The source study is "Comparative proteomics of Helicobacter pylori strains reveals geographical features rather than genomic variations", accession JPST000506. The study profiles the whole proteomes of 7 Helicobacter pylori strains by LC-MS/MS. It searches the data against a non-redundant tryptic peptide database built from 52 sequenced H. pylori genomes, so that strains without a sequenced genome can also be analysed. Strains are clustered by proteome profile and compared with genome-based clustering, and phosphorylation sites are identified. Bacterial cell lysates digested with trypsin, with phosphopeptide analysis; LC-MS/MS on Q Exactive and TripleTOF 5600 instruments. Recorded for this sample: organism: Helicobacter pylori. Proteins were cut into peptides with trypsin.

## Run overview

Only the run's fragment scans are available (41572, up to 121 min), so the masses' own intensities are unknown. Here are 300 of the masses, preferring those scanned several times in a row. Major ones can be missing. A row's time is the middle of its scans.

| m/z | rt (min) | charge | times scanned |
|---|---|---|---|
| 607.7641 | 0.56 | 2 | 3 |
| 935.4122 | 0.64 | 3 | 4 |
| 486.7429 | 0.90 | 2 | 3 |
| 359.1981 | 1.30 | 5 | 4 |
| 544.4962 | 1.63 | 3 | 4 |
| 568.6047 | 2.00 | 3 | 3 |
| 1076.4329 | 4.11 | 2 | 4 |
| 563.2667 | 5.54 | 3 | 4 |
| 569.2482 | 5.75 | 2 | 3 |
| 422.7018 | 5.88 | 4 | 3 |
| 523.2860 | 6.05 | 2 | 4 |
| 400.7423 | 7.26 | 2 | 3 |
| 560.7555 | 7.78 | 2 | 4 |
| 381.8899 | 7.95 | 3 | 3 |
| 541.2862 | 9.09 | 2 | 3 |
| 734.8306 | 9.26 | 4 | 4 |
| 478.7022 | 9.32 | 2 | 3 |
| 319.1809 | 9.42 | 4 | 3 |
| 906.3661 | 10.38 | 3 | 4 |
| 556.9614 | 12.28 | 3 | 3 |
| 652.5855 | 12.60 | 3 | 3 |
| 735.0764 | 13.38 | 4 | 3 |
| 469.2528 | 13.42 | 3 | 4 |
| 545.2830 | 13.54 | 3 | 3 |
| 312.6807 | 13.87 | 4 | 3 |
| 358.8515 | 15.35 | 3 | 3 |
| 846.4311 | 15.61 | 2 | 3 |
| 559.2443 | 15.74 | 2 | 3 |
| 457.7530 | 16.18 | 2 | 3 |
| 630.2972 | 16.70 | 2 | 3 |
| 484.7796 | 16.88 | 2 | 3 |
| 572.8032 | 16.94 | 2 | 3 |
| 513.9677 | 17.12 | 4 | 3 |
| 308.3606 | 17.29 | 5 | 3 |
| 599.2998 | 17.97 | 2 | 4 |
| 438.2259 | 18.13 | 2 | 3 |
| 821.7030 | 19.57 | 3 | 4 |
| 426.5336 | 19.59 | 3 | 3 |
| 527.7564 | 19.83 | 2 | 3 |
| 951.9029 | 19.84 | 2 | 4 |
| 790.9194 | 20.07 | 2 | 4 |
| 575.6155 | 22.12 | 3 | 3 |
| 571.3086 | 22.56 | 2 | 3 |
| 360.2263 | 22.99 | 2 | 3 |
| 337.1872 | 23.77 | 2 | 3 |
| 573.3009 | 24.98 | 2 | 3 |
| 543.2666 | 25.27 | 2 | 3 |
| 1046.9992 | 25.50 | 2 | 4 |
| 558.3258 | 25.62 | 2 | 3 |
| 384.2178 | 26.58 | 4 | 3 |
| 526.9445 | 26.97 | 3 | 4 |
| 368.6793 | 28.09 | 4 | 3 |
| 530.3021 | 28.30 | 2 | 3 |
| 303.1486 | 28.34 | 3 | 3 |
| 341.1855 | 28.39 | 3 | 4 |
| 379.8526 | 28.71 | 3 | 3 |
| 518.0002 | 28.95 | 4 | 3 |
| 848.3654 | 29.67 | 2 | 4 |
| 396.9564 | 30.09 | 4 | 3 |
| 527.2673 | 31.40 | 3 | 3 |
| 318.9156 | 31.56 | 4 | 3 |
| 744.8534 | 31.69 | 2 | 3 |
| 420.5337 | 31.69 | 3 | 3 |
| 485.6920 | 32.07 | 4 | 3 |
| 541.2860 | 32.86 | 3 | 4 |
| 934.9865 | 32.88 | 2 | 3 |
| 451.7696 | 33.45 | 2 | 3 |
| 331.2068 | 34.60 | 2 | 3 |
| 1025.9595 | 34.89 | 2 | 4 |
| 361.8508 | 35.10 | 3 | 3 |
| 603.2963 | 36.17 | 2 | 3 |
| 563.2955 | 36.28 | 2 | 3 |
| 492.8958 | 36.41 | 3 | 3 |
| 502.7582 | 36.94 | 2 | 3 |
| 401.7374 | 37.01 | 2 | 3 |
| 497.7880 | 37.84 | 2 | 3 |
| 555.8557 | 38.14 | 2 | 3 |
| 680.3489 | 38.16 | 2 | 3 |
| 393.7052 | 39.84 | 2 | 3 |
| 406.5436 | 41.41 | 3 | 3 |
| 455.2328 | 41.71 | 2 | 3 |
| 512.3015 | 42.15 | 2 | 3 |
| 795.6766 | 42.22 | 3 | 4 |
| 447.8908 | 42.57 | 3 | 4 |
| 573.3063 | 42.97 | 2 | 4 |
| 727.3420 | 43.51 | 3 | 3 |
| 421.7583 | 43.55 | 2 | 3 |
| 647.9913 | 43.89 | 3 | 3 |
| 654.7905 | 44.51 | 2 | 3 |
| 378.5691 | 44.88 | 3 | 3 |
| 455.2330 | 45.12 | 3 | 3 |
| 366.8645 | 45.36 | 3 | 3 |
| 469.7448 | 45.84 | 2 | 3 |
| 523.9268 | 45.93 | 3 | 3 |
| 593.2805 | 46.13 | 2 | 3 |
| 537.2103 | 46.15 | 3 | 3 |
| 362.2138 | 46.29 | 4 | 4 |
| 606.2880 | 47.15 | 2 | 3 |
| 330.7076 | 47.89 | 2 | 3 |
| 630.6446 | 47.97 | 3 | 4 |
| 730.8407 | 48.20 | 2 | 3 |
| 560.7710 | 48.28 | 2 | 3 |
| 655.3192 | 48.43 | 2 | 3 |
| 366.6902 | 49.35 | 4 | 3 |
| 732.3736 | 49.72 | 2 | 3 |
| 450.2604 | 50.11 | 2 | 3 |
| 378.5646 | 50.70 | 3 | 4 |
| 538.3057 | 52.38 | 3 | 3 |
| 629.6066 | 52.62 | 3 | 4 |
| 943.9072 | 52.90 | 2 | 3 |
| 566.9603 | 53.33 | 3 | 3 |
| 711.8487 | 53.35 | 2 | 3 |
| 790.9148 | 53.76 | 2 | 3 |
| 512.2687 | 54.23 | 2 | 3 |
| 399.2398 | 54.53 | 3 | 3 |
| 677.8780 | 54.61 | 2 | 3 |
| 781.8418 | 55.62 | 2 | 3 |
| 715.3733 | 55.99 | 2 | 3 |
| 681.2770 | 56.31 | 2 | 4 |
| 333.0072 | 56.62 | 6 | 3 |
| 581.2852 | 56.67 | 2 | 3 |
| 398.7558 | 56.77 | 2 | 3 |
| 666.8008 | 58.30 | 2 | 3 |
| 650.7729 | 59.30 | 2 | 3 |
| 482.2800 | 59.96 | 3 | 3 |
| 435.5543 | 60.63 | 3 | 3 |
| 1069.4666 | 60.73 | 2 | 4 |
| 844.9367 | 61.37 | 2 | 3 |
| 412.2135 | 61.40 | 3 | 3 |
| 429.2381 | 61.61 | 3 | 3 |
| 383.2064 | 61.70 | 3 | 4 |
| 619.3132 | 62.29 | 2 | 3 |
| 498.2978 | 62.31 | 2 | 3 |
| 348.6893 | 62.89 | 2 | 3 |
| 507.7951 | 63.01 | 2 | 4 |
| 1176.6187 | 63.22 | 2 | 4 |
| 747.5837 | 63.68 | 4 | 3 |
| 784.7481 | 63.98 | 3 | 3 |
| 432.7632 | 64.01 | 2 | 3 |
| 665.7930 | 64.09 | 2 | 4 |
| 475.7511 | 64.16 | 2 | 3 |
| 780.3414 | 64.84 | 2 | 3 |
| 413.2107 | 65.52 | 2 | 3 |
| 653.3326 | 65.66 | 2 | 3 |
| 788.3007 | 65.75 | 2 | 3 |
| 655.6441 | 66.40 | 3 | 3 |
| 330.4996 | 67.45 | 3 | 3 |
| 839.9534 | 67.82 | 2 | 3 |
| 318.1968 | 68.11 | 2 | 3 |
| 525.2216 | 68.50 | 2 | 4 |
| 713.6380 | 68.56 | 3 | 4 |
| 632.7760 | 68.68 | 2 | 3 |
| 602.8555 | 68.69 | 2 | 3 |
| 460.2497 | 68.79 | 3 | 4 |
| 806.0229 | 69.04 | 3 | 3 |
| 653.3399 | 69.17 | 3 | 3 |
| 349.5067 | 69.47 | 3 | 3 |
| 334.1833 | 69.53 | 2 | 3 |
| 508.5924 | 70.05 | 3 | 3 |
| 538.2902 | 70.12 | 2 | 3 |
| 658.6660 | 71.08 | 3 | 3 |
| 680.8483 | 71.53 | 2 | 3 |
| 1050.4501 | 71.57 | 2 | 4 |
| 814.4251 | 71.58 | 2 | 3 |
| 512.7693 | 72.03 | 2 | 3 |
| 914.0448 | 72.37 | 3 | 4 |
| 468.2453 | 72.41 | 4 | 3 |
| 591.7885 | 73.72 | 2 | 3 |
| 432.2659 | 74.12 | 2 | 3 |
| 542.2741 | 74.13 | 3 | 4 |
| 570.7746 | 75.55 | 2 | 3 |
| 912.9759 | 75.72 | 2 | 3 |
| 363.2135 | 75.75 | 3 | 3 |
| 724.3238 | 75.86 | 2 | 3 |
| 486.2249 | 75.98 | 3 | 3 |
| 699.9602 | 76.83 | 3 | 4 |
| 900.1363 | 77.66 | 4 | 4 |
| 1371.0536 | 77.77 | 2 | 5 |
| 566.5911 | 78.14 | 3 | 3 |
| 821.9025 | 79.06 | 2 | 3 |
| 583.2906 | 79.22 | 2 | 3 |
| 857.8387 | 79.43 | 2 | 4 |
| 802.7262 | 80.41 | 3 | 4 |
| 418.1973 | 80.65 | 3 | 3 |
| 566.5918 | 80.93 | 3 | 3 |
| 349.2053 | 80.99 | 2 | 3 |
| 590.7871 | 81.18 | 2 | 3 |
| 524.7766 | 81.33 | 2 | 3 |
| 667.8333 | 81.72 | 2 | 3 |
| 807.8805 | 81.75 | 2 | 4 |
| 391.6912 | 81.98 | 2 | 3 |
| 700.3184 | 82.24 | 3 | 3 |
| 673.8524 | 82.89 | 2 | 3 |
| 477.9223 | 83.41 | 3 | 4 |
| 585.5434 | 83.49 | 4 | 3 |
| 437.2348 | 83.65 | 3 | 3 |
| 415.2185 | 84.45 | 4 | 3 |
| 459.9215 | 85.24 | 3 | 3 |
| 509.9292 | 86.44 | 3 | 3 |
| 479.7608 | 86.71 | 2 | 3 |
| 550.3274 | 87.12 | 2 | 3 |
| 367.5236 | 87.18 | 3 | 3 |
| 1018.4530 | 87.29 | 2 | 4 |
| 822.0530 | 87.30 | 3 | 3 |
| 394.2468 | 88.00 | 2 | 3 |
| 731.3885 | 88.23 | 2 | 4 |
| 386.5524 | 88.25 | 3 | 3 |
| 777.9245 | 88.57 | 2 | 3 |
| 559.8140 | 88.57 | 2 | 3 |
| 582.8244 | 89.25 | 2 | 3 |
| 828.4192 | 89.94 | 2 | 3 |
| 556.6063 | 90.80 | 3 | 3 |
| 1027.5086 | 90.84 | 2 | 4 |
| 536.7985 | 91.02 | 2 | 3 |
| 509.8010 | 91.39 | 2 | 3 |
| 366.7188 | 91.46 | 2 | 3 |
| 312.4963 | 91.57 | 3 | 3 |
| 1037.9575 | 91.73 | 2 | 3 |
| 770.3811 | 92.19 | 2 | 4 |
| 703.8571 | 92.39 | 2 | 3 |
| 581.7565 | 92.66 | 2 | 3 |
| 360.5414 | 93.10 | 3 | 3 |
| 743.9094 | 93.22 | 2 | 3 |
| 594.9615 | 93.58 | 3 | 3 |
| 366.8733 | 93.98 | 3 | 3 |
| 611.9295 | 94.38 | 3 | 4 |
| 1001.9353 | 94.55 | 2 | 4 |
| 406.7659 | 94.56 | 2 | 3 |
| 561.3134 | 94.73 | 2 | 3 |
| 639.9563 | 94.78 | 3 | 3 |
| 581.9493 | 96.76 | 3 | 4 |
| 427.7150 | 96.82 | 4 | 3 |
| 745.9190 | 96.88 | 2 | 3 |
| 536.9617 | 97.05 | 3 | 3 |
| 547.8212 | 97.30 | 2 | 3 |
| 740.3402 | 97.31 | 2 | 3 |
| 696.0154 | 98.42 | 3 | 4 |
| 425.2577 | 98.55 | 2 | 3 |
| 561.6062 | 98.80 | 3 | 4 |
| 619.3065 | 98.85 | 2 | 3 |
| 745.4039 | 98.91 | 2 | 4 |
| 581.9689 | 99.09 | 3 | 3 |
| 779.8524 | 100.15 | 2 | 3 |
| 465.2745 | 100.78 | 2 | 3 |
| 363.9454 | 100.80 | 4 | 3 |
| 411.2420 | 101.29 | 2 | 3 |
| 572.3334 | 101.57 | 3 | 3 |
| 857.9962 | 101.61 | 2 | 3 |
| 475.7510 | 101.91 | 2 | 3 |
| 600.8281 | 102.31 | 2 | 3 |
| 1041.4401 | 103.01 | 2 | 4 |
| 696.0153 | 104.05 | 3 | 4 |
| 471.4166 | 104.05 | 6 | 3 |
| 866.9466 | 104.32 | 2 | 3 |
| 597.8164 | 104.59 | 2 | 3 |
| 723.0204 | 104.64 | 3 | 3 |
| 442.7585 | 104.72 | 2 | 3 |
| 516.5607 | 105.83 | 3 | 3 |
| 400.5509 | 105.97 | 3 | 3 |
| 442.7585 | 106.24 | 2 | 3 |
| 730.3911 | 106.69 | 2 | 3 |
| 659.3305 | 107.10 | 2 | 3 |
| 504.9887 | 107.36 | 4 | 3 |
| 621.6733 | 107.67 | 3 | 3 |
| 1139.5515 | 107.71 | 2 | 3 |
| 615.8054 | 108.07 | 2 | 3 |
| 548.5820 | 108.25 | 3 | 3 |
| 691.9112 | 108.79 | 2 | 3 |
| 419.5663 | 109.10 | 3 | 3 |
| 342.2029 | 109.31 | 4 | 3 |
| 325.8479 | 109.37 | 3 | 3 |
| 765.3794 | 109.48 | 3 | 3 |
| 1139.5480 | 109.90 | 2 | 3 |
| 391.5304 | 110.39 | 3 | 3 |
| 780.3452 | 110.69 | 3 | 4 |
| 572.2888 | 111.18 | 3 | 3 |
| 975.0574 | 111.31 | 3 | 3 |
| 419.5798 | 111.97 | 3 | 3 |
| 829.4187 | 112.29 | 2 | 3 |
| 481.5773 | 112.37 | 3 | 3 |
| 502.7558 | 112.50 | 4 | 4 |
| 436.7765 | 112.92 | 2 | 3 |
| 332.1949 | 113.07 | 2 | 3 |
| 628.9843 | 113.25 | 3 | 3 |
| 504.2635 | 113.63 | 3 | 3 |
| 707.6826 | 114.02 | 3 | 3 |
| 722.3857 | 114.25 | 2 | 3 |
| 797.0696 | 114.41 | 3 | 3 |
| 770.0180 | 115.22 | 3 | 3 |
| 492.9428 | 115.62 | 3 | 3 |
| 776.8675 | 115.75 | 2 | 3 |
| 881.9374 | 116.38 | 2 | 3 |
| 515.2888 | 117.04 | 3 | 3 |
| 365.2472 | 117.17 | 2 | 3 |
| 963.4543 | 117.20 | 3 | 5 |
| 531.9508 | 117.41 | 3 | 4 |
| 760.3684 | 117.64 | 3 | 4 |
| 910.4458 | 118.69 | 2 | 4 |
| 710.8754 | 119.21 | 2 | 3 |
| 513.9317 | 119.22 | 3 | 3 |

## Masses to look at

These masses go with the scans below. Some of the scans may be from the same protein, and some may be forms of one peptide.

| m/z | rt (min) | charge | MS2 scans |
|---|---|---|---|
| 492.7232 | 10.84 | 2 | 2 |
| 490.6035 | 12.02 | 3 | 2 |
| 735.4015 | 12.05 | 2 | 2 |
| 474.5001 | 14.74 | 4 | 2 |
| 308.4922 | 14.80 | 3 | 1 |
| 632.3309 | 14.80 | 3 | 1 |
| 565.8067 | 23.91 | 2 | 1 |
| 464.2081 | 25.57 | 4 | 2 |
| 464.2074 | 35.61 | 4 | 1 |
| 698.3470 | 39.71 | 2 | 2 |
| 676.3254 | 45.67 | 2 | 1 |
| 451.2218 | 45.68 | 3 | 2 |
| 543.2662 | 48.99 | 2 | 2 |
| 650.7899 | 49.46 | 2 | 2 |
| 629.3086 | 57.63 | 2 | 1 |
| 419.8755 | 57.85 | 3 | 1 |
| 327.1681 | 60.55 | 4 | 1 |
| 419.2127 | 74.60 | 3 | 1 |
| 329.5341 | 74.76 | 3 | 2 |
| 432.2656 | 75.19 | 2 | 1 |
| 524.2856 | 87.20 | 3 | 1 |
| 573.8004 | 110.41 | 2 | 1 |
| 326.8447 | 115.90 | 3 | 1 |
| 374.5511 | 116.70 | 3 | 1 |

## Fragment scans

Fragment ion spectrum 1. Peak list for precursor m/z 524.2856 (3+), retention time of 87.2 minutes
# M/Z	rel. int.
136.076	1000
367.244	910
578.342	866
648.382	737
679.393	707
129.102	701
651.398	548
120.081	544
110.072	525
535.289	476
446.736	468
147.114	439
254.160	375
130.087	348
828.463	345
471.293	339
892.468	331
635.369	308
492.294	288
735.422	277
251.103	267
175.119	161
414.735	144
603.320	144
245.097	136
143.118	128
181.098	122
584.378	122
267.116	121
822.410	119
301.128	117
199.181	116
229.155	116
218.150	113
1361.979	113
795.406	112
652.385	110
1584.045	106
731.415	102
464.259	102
Best candidate: RPIPNTPM(ox)LGALM(ox)K (99%)
Source protein: Pyruvate flavodoxin oxidoreductase subunit gamma (porG, A0A1Q4N5G2)
Matched peaks: 367.244 is b3; 578.342 is b5; 648.382 is y6; 679.393 is b6; 129.102 is y1-H2O; 651.398 is a6; 535.289 is y5; 446.736 is y8++; 147.114 is y1; 254.160 is b2; 130.087 is y1-NH3; 828.463 is y8-CH4SO; 471.293 is y5-CH4SO; 892.468 is y8; 175.119 is b3-H2O++; 414.735 is y8-CH4SO++; 245.097 is internal-PM(ox); 584.378 is y6-CH4SO; 795.406 is y7; 731.415 is y7-CH4SO

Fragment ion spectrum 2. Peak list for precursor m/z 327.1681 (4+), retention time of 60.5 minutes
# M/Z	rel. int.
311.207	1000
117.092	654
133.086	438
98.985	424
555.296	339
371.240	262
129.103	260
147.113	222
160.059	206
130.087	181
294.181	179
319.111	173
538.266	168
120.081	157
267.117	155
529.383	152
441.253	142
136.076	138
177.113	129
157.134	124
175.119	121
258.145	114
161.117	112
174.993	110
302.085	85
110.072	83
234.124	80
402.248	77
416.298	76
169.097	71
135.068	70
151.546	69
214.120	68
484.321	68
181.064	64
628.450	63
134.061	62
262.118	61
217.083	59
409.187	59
Best candidate: unassigned

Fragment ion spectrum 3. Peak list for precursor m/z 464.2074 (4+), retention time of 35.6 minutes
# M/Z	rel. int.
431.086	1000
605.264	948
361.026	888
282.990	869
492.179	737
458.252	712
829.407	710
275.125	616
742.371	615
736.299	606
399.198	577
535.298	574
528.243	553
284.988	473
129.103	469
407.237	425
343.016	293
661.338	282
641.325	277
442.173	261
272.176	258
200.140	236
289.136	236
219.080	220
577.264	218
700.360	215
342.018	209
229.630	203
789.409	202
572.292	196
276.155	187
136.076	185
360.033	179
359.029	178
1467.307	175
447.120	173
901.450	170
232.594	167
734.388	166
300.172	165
Best candidate: HHGC(cam)LMM(ox)AASTIEHDK (95%)
Source protein: a variant or close relative of Carbamoyl phosphate synthase small chain (carA, A0ABD7CDD1)
Matched peaks: 605.264 is b5; 492.179 is b4; 829.407 is y7; 275.125 is b2; 742.371 is y6; 736.299 is b6; 399.198 is y3; 528.243 is y4; 129.103 is y1-H2O; 641.325 is y5; 442.173 is b7++; 577.264 is a5

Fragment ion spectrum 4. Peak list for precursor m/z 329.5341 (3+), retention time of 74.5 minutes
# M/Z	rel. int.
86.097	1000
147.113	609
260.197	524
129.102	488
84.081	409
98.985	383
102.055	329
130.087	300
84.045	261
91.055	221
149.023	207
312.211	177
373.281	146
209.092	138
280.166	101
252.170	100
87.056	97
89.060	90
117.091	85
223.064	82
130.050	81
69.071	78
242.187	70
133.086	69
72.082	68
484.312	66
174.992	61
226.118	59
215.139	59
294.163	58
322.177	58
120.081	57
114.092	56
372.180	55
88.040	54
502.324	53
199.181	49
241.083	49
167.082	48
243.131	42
Best candidate: NKLEEILK (99%)
Source protein: Carbamoyl phosphate synthase small chain (carA, A0ABD7CDD1)
Matched peaks: 86.097 is immonium L/I; 147.113 is y1; 260.197 is y2; 129.102 is y1-H2O; 84.081 is immonium K-NH3; 102.055 is immonium E; 130.087 is y1-NH3; 84.045 is immonium E-H2O; 373.281 is y3; 87.056 is a1; 242.187 is y2-H2O; 484.312 is y4-H2O; 226.118 is b2-NH3; 502.324 is y4

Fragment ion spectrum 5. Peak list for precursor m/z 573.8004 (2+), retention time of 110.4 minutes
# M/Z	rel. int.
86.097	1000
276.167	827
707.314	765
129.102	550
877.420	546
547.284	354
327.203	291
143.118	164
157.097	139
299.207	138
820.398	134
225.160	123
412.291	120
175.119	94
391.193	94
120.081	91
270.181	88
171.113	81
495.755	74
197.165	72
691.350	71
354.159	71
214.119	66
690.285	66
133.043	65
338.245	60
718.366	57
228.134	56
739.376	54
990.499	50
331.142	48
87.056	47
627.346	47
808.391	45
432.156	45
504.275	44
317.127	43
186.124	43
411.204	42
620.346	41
Best candidate: GVLGIC(cam)GVDTR (99%)
Source protein: Carbamoyl phosphate synthase small chain (carA, A0ABD7CDD1)
Matched peaks: 86.097 is immonium L/I; 276.167 is y2; 707.314 is y6; 129.102 is a2; 877.420 is y8; 547.284 is y5; 327.203 is b4; 143.118 is internal-LG-CO; 157.097 is b2; 299.207 is a4; 820.398 is y7; 175.119 is y1; 391.193 is y3; 270.181 is b3; 171.113 is internal-LG; 495.755 is y9++; 354.159 is y6++; 690.285 is y6-NH3; 133.043 is immonium C(cam); 990.499 is y9; 331.142 is internal-GIC(cam); 432.156 is internal-C(cam)GVD; 317.127 is internal-C(cam)GV

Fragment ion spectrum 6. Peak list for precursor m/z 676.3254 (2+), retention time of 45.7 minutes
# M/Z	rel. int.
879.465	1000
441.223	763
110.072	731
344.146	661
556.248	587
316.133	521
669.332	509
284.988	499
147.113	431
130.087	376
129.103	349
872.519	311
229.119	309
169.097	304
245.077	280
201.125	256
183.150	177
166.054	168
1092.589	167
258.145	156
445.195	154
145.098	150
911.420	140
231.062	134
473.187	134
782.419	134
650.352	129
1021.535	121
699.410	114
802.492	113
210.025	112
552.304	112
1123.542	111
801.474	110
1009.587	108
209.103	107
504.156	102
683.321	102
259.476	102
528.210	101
Best candidate: IDDEPILN(deam)HER (99%)
Source protein: Pyruvate flavodoxin oxidoreductase subunit gamma (porG, A0A1Q4N5G2)
Matched peaks: 879.465 is y7; 441.223 is y3; 110.072 is immonium H; 344.146 is b3; 556.248 is y4; 669.332 is y5; 229.119 is b2; 245.077 is internal-DE; 201.125 is a2; 445.195 is a4; 231.062 is internal-DD; 473.187 is b4; 782.419 is y6; 1123.542 is y9; 683.321 is b6

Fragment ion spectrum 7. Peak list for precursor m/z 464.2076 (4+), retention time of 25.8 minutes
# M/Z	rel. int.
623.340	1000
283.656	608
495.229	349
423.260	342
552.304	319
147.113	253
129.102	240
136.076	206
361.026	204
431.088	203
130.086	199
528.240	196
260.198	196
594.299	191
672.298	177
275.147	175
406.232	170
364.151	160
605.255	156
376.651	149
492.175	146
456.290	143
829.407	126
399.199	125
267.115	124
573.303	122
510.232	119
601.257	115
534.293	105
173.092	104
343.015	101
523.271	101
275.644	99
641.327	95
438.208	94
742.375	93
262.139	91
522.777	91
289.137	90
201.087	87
Same precursor as scan 3, but 10 min earlier. A modification may sit on another residue here, which would move the fragments between the two sites. The peaks in common include that scan's b4, b5, y3, y4, y5, y6 and y7.
Best candidate: HHGC(cam)LM(ox)MAASTIEHDK (85%); HHGC(cam)LMM(ox)AASTIEHDK (10%)
The doubt is over which residue is modified.
Source protein: a variant or close relative of Carbamoyl phosphate synthase small chain (carA, A0ABD7CDD1)
Matched peaks (best match): 147.113 is y1; 129.102 is y1-H2O; 130.086 is y1-NH3; 528.240 is y4; 605.255 is b5; 376.651 is b6++; 492.175 is b4; 829.407 is y7; 399.199 is y3; 510.232 is y4-H2O; 641.327 is y5; 742.375 is y6; 262.139 is y2

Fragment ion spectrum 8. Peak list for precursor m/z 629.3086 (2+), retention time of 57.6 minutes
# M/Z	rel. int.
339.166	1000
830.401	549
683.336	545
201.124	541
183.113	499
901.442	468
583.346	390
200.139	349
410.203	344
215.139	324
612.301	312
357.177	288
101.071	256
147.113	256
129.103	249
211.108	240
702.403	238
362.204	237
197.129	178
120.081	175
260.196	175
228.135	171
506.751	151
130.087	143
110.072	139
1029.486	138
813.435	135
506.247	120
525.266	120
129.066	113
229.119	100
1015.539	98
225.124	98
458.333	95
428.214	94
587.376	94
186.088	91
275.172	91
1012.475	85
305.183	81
Best candidate: EVQAFASYGSAK (99%)
Source protein: Pyruvate flavodoxin oxidoreductase subunit gamma (porG, A0A1Q4N5G2)
Matched peaks: 339.166 is b3-H2O; 830.401 is y8; 683.336 is y7; 201.124 is a2; 901.442 is y9; 200.139 is y2-H2O; 410.203 is b4-H2O; 612.301 is y6; 357.177 is b3; 101.071 is immonium Q; 147.113 is y1; 129.103 is y1-H2O; 211.108 is b2-H2O; 362.204 is y4; 120.081 is immonium F; 228.135 is internal-VQ; 506.751 is y10-H2O++ iso1; 130.087 is y1-NH3; 506.247 is y10-H2O++; 525.266 is y5; 229.119 is b2; 428.214 is b4; 1012.475 is y10-NH3; 305.183 is y3

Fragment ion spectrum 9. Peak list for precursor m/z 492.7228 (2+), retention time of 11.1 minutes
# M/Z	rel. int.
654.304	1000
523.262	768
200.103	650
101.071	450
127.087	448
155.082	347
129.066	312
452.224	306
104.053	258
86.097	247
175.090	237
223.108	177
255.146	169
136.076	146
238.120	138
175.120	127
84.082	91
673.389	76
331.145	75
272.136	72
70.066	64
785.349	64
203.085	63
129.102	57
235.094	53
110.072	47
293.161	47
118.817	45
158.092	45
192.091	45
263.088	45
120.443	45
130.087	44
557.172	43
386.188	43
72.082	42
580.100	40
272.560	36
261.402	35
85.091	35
Best candidate: GAAMMAYNR (99%)
Source protein: Pyruvate flavodoxin oxidoreductase subunit gamma (porG, A0A1Q4N5G2)
Matched peaks: 654.304 is y5; 523.262 is y4; 200.103 is b3; 101.071 is a2; 129.066 is b2; 452.224 is y3; 104.053 is immonium M; 175.090 is internal-AM-CO; 136.076 is immonium Y; 175.120 is y1; 331.145 is b4; 272.136 is y2-NH3; 785.349 is y6; 203.085 is internal-AM; 235.094 is internal-MM-CO; 158.092 is y1-NH3; 263.088 is internal-MM

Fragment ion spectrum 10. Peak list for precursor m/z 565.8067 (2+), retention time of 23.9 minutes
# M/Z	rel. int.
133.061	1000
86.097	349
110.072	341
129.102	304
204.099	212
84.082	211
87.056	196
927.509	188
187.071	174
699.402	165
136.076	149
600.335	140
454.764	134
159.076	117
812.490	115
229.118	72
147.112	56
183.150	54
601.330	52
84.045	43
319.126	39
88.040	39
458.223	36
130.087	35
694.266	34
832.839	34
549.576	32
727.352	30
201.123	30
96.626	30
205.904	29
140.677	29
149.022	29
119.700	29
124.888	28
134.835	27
Best candidate: KLTQEVIDAN (99%)
Source protein: Pyruvate flavodoxin oxidoreductase subunit gamma (porG, A0A1Q4N5G2)
Matched peaks: 133.061 is y1; 86.097 is immonium L/I; 204.099 is y2; 84.082 is immonium K-NH3; 87.056 is immonium N; 927.509 is b8; 187.071 is y2-NH3; 699.402 is b6; 600.335 is b5; 812.490 is b7; 229.118 is internal-EV; 84.045 is immonium E-H2O; 319.126 is y3; 88.040 is immonium D; 458.223 is internal-TQEV; 201.123 is internal-EV-CO

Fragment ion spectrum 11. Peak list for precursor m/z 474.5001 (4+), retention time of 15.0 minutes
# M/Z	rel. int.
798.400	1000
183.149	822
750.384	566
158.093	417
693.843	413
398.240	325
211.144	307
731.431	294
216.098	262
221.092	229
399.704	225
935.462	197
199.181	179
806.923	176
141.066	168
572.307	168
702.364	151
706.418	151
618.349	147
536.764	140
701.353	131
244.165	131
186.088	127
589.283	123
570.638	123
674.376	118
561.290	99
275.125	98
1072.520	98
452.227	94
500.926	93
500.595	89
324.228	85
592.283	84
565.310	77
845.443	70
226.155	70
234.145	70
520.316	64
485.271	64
Best candidate: NAPIISVQHHPESSPGPK (99%)
Source protein: Carbamoyl phosphate synthase small chain (carA, A0ABD7CDD1)
Matched peaks: 798.400 is y8; 183.149 is internal-PI-CO; 750.384 is y14++; 158.093 is a2; 693.843 is y13++; 398.240 is y4; 211.144 is internal-PI; 399.704 is y8++; 935.462 is y9; 806.923 is y15++; 572.307 is y6; 536.764 is y10++; 701.353 is y7; 244.165 is y2; 186.088 is b2; 570.638 is y16+++; 275.125 is internal-HH; 1072.520 is y10; 452.227 is internal-SVQH; 500.926 is y14+++ iso1; 500.595 is y14+++; 324.228 is internal-PII; 592.283 is y11-NH3++; 226.155 is y2-H2O; 485.271 is y5

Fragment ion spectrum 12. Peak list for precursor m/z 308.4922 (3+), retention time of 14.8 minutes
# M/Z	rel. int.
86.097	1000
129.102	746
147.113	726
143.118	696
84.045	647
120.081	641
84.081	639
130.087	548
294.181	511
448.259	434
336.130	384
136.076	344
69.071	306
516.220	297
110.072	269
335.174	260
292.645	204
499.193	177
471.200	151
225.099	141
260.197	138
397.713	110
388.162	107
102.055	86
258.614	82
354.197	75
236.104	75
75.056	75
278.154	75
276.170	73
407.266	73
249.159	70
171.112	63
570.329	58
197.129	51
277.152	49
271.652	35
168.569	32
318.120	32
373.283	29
Best candidate: ESHYIFK (99%)
Source protein: Carbamoyl phosphate synthase small chain (carA, A0ABD7CDD1)
Matched peaks: 86.097 is immonium L/I; 129.102 is y1-H2O; 147.113 is y1; 84.045 is immonium E-H2O; 120.081 is immonium F; 84.081 is immonium K-NH3; 130.087 is y1-NH3; 294.181 is y2; 336.130 is b3-H2O; 136.076 is immonium Y; 110.072 is immonium H; 499.193 is b4-H2O; 225.099 is internal-SH; 397.713 is y6++; 388.162 is internal-SHY; 102.055 is a1; 354.197 is y5++; 276.170 is y2-H2O; 407.266 is y3; 570.329 is y4; 277.152 is y2-NH3; 168.569 is b3-H2O++

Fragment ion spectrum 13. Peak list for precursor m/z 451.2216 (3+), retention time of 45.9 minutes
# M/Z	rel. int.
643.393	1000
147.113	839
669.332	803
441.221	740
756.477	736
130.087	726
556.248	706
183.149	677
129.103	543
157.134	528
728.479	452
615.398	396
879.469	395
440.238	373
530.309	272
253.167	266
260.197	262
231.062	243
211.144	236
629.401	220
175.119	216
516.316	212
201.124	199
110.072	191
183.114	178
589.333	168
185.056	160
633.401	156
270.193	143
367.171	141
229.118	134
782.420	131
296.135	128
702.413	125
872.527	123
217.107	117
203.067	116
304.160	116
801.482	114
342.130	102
Same neutral mass as scan 6, at another charge and at about the same time. The peaks in common include scan 6's b2, y3, y4, y5, y6 and y7.
Best candidate: IDDEPILN(deam)HER (99%)
Source protein: Pyruvate flavodoxin oxidoreductase subunit gamma (porG, A0A1Q4N5G2)
Matched peaks: 669.332 is y5; 441.221 is y3; 556.248 is y4; 879.469 is y7; 440.238 is y7++; 175.119 is y1; 201.124 is a2; 110.072 is immonium H; 229.118 is b2; 782.420 is y6; 304.160 is y2; 342.130 is internal-DEP

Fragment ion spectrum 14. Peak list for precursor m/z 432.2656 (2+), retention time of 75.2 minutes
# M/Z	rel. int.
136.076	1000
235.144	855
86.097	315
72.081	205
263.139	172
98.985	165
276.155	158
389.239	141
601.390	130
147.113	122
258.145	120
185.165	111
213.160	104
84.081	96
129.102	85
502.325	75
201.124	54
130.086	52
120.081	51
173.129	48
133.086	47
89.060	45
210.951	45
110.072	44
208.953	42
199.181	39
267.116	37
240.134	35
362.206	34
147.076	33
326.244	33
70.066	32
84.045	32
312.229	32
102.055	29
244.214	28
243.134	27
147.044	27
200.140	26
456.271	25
Best candidate: YVVLIEK (99%)
Source protein: Small ribosomal subunit protein uS15 (rpsO, P56022)
Matched peaks: 136.076 is immonium Y; 235.144 is a2; 86.097 is immonium L/I; 72.081 is immonium V; 263.139 is b2; 276.155 is y2; 389.239 is y3; 601.390 is y5; 147.113 is y1; 258.145 is y2-H2O; 185.165 is internal-VL-CO; 213.160 is internal-VL; 84.081 is immonium K-NH3; 129.102 is y1-H2O; 502.325 is y4; 130.086 is y1-NH3; 362.206 is b3; 326.244 is internal-VLI; 84.045 is immonium E-H2O; 312.229 is internal-VVL; 102.055 is immonium E; 243.134 is internal-IE

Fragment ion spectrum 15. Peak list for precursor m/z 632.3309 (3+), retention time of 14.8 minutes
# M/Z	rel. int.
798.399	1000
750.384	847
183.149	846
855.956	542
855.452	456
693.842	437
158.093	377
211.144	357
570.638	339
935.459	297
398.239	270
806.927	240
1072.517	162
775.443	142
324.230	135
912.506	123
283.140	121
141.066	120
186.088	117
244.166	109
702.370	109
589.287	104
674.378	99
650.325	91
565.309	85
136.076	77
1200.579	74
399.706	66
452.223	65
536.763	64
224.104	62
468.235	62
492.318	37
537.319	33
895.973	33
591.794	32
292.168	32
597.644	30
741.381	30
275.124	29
The same neutral mass as scan 11, in a different charge state and at about the same time. Recurring here: scan 11's y8++, y9, y10, y10++, y13++, y14++, y15++ and y16+++.
Best candidate: NAPIISVQHHPESSPGPK (99%)
Source protein: Carbamoyl phosphate synthase small chain (carA, A0ABD7CDD1)
Matched peaks: 798.399 is y8; 750.384 is y14++; 183.149 is internal-PI-CO; 855.956 is y16++ iso1; 855.452 is y16++; 693.842 is y13++; 158.093 is a2; 211.144 is internal-PI; 570.638 is y16+++; 935.459 is y9; 398.239 is y4; 806.927 is y15++; 1072.517 is y10; 324.230 is internal-PII; 283.140 is b3; 186.088 is b2; 244.166 is y2; 650.325 is y12++; 1200.579 is y11; 399.706 is y8++; 452.223 is internal-SVQH; 536.763 is y10++; 468.235 is y9++; 741.381 is y14-H2O++; 275.124 is internal-HH

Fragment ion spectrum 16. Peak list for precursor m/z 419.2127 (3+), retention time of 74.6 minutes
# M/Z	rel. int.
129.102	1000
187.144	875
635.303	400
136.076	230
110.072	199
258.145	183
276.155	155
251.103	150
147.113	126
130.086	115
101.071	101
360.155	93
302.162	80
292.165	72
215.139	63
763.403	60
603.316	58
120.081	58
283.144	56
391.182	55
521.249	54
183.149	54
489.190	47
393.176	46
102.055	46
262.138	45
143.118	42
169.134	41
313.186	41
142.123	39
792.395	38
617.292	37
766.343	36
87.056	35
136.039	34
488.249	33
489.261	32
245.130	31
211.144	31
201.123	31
Best candidate: TLDYKPFDEK (99%)
Source protein: Carbamoyl phosphate synthase small chain (carA, A0ABD7CDD1)
Matched peaks: 129.102 is y1-H2O; 187.144 is a2; 635.303 is y5; 136.076 is immonium Y; 258.145 is y2-H2O; 276.155 is y2; 147.113 is y1; 130.086 is y1-NH3; 360.155 is internal-PFD; 302.162 is b5-H2O++; 292.165 is internal-YK; 215.139 is b2; 763.403 is y6; 603.316 is b5-H2O; 120.081 is immonium F; 391.182 is y3; 521.249 is y8++; 102.055 is immonium E; 617.292 is y5-H2O; 488.249 is internal-KPFD; 245.130 is internal-PF

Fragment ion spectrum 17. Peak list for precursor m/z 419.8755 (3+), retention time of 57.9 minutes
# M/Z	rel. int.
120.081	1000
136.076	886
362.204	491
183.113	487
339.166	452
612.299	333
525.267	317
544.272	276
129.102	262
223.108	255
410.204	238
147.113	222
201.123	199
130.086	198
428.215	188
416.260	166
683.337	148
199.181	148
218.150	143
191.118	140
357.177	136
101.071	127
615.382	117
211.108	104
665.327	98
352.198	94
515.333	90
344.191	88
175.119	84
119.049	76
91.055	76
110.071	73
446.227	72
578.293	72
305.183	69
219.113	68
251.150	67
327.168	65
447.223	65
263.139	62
The same neutral mass as scan 8, in a different charge state and at about the same time. The peaks in common include scan 8's b3, b4, y1, y3, y4, y5, y6 and y7.
Best candidate: EVQAFASYGSAK (99%)
Source protein: Pyruvate flavodoxin oxidoreductase subunit gamma (porG, A0A1Q4N5G2)
Matched peaks: 120.081 is immonium F; 136.076 is immonium Y; 362.204 is y4; 339.166 is b3-H2O; 612.299 is y6; 525.267 is y5; 129.102 is y1-H2O; 410.204 is b4-H2O; 147.113 is y1; 201.123 is a2; 130.086 is y1-NH3; 428.215 is b4; 683.337 is y7; 218.150 is y2; 191.118 is internal-AF-CO; 357.177 is b3; 101.071 is immonium Q; 211.108 is b2-H2O; 665.327 is y7-H2O; 344.191 is y4-H2O; 305.183 is y3; 219.113 is internal-AF; 263.139 is y5++
Likely co-fragmented peptide: HLTPEYVIQR [z=3] - 175.119 is y1; 251.150 is b2; 352.198 is b3; 416.260 is y3; 515.333 is y4; 578.293 is b5

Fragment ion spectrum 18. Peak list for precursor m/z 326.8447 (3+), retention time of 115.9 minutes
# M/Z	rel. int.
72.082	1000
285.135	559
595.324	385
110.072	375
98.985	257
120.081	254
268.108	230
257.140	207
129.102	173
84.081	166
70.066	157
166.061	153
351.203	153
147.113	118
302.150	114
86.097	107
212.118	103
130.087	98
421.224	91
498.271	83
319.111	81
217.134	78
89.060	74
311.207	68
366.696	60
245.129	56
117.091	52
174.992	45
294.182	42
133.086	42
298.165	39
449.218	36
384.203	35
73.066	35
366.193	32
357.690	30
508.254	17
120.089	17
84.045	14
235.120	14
Best candidate: VFHPFGFK (99%)
Source protein: ToxR-activated gene (TagE) (BCM300_01588, A0A238GXD2)
Matched peaks: 72.082 is immonium V; 285.135 is internal-FH; 595.324 is y5; 110.072 is immonium H; 120.081 is immonium F; 257.140 is internal-FH-CO; 129.102 is y1-H2O; 84.081 is immonium K-NH3; 70.066 is immonium P; 351.203 is y3; 147.113 is y1; 302.150 is internal-PFG; 130.087 is y1-NH3; 498.271 is y4; 217.134 is internal-PF-CO; 366.696 is y6++; 245.129 is internal-PF; 294.182 is y2; 298.165 is y5++; 449.218 is internal-PFGF; 384.203 is b3; 366.193 is b3-H2O; 235.120 is internal-HP

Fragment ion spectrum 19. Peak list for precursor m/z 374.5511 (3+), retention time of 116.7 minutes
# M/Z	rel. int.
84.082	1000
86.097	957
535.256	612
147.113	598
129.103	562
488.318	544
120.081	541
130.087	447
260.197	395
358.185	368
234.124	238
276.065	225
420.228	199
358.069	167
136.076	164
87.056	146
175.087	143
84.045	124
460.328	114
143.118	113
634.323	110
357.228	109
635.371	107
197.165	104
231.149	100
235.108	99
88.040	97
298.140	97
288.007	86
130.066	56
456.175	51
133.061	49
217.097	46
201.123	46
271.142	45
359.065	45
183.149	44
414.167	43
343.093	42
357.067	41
Best candidate: KVFLVDC(cam)LK (99%)
Source protein: Pyruvate flavodoxin oxidoreductase subunit gamma (porG, A0A1Q4N5G2)
Matched peaks: 84.082 is immonium K-NH3; 86.097 is immonium L/I; 535.256 is y4; 147.113 is y1; 129.103 is y1-H2O; 120.081 is immonium F; 130.087 is y1-NH3; 260.197 is y2; 276.065 is internal-DC(cam); 420.228 is y3; 634.323 is y5; 357.228 is b3-H2O; 88.040 is immonium D

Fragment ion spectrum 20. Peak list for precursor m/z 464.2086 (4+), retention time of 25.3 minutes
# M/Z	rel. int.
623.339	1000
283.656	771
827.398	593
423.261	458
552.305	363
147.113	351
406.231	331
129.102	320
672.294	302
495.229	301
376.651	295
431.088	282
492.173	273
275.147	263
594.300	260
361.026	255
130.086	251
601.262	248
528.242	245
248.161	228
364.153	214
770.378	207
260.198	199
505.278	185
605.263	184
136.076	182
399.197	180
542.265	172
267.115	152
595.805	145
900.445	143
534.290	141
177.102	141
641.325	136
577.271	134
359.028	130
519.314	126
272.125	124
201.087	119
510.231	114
Same precursor as scan 7. Shared peaks include that scan's b4, b5, b6++, y1, y3, y4 and y5.
Best candidate: HHGC(cam)LM(ox)MAASTIEHDK (90%); HHGC(cam)LMM(ox)AASTIEHDK (5%)
The doubt is over which residue is modified.
Source protein: a variant or close relative of Carbamoyl phosphate synthase small chain (carA, A0ABD7CDD1)
Matched peaks (best match): 147.113 is y1; 129.102 is y1-H2O; 376.651 is b6++; 492.173 is b4; 130.086 is y1-NH3; 528.242 is y4; 605.263 is b5; 399.197 is y3; 900.445 is y8; 641.325 is y5; 577.271 is a5; 510.231 is y4-H2O

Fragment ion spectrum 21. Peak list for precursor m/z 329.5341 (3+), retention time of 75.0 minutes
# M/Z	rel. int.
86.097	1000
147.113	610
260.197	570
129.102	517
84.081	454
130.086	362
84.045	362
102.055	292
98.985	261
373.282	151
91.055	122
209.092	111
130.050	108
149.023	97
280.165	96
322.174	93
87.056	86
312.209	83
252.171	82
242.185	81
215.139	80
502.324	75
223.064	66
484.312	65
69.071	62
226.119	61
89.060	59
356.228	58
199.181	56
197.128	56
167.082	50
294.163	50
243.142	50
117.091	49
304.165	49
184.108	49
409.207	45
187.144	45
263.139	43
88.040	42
Same precursor as scan 4. Shared peaks include scan 4's y1, y2, y3 and y4.
Best candidate: NKLEEILK (99%)
Source protein: Carbamoyl phosphate synthase small chain (carA, A0ABD7CDD1)
Matched peaks: 86.097 is immonium L/I; 147.113 is y1; 260.197 is y2; 129.102 is y1-H2O; 84.081 is immonium K-NH3; 130.086 is y1-NH3; 84.045 is immonium E-H2O; 102.055 is immonium E; 373.282 is y3; 87.056 is a1; 242.185 is y2-H2O; 502.324 is y4; 484.312 is y4-H2O; 226.119 is b2-NH3; 356.228 is b3; 187.144 is y3++

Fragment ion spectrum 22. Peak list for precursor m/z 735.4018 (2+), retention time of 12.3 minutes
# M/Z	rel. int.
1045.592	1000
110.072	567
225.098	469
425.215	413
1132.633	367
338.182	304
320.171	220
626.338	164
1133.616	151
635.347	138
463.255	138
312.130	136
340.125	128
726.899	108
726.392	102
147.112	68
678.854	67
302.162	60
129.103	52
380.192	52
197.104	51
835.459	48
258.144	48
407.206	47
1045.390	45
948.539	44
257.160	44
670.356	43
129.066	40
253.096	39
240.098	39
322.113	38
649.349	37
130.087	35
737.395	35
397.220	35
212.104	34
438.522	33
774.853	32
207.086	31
Best candidate: ISHSPLVSSVSTQK (99%)
Source protein: Carbamoyl phosphate synthase small chain (carA, A0ABD7CDD1)
Matched peaks: 1045.592 is y10; 110.072 is immonium H; 225.098 is internal-SH; 425.215 is b4; 1132.633 is y11; 338.182 is b3; 320.171 is b3-H2O; 626.338 is y12-H2O++; 635.347 is b6; 463.255 is y4; 312.130 is internal-SHS; 726.899 is prec-NH3++; 726.392 is prec-H2O++; 147.112 is y1; 678.854 is y13++; 129.103 is y1-H2O; 197.104 is internal-SH-CO; 835.459 is y8; 258.144 is y2-NH3; 407.206 is b4-H2O; 948.539 is y9; 257.160 is y2-H2O; 670.356 is y13-NH3++; 649.349 is y6; 130.087 is y1-NH3; 397.220 is a4; 207.086 is internal-SH-H2O

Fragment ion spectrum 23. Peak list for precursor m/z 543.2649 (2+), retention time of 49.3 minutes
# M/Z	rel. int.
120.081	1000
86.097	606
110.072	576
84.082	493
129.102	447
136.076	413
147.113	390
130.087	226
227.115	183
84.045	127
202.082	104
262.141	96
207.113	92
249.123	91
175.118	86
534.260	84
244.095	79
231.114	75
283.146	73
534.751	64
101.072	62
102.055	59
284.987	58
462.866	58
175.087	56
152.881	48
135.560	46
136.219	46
Best candidate: no peptide assigned

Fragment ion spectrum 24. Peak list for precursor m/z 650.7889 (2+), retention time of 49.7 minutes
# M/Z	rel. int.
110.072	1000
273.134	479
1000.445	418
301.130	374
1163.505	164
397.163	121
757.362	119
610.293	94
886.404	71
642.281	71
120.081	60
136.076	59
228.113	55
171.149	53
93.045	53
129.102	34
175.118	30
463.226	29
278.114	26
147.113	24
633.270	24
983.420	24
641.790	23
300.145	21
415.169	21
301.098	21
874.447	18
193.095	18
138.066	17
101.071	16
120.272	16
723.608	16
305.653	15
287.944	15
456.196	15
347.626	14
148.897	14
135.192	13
Best candidate: HYNEFFSNSR (99%)
Source protein: Carbamoyl phosphate synthase small chain (carA, A0ABD7CDD1)
Matched peaks: 110.072 is immonium H; 273.134 is a2; 1000.445 is y8; 301.130 is b2; 1163.505 is y9; 397.163 is b3-H2O; 757.362 is y6; 610.293 is y5; 886.404 is y7; 642.281 is prec-NH3++; 120.081 is immonium F; 136.076 is immonium Y; 175.118 is y1; 463.226 is y4; 278.114 is internal-YN; 983.420 is y8-NH3; 641.790 is prec-H2O++; 415.169 is b3; 305.653 is y5++

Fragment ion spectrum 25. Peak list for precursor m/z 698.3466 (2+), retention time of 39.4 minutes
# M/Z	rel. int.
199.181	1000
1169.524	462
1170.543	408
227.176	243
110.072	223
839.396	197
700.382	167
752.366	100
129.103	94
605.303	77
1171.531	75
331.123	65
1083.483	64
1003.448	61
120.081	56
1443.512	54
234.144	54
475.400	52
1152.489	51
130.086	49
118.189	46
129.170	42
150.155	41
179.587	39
Best candidate: IISGGESFTTNNR (90%)
Source protein: Ribonuclease H (rnhA, A0ABD7CCZ7)
Matched peaks: 199.181 is a2; 1169.524 is y11; 227.176 is b2; 839.396 is y7; 752.366 is y6; 605.303 is y5; 331.123 is internal-SGGE; 120.081 is immonium F; 1152.489 is y11-NH3

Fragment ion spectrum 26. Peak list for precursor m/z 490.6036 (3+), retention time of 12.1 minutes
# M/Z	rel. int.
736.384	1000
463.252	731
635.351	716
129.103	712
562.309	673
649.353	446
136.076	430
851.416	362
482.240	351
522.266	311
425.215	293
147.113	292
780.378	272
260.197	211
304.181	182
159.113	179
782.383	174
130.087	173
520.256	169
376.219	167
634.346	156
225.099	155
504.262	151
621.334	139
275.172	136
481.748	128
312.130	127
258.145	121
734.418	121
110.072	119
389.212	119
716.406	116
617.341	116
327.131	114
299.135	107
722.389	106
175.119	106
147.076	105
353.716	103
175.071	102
The same neutral mass as scan 22, in a different charge state and at about the same time. The peaks in common include that scan's b4, b6, y1, y4 and y6.
Best candidate: ISHSPLVSSVSTQK (99%)
Source protein: Carbamoyl phosphate synthase small chain (carA, A0ABD7CDD1)
Matched peaks: 736.384 is y7; 463.252 is y4; 635.351 is b6; 129.103 is y1-H2O; 649.353 is y6; 522.266 is b5; 425.215 is b4; 147.113 is y1; 130.087 is y1-NH3; 376.219 is y3; 225.099 is internal-SH; 504.262 is b5-H2O; 275.172 is y2; 312.130 is internal-SHS; 258.145 is y2-NH3; 734.418 is b7; 110.072 is immonium H; 716.406 is b7-H2O; 617.341 is b6-H2O; 147.076 is internal-SS-CO; 175.071 is internal-SS

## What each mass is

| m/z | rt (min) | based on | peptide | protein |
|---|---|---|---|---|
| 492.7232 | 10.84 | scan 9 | GAAMMAYNR | porG |
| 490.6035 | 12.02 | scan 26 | ISHSPLVSSVSTQK | carA |
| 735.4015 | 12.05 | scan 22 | ISHSPLVSSVSTQK | carA |
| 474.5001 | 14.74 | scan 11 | NAPIISVQHHPESSPGPK | carA |
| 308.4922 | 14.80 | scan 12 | ESHYIFK | carA |
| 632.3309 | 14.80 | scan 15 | NAPIISVQHHPESSPGPK | carA |
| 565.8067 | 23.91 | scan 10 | KLTQEVIDAN | porG |
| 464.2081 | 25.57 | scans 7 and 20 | HHGC(cam)LM(ox)MAASTIEHDK (site uncertain) | a variant or close relative of carA |
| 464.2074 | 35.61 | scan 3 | HHGC(cam)LMM(ox)AASTIEHDK | a variant or close relative of carA |
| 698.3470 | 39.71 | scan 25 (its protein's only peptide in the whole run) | IISGGESFTTNNR | rnhA (rests on one peptide) |
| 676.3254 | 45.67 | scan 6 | IDDEPILN(deam)HER | porG |
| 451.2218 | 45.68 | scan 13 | IDDEPILN(deam)HER | porG |
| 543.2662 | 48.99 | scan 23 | no label | - |
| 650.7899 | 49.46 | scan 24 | HYNEFFSNSR | carA |
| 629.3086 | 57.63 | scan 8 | EVQAFASYGSAK | porG |
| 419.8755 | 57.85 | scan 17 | EVQAFASYGSAK | porG |
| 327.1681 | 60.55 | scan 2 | no label | - |
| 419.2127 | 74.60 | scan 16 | TLDYKPFDEK | carA |
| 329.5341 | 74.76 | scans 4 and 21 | NKLEEILK | carA |
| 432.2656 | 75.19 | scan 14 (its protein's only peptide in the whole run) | YVVLIEK | rpsO (rests on one peptide) |
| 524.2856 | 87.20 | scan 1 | RPIPNTPM(ox)LGALM(ox)K | porG |
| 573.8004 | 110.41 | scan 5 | GVLGIC(cam)GVDTR | carA |
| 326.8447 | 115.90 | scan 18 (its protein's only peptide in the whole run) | VFHPFGFK | ToxR-activated gene (TagE) (A0A238GXD2) (rests on one peptide) |
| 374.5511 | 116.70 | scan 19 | KVFLVDC(cam)LK | porG |

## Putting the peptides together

- Scans 1, 6, 8, 9, 10, 13, 17 and 19: 6 peptides of Pyruvate flavodoxin oxidoreductase subunit gamma (porG, A0A1Q4N5G2). These scans cover residues 31-42, 44-63, 115-123, 131-144 and 165-174 of its 186 residues.
- Scans 3, 4, 5, 7, 11, 12, 15, 16, 20, 21, 22, 24 and 26: 8 peptides of Carbamoyl phosphate synthase small chain (carA, A0ABD7CDD1) or of its close relatives.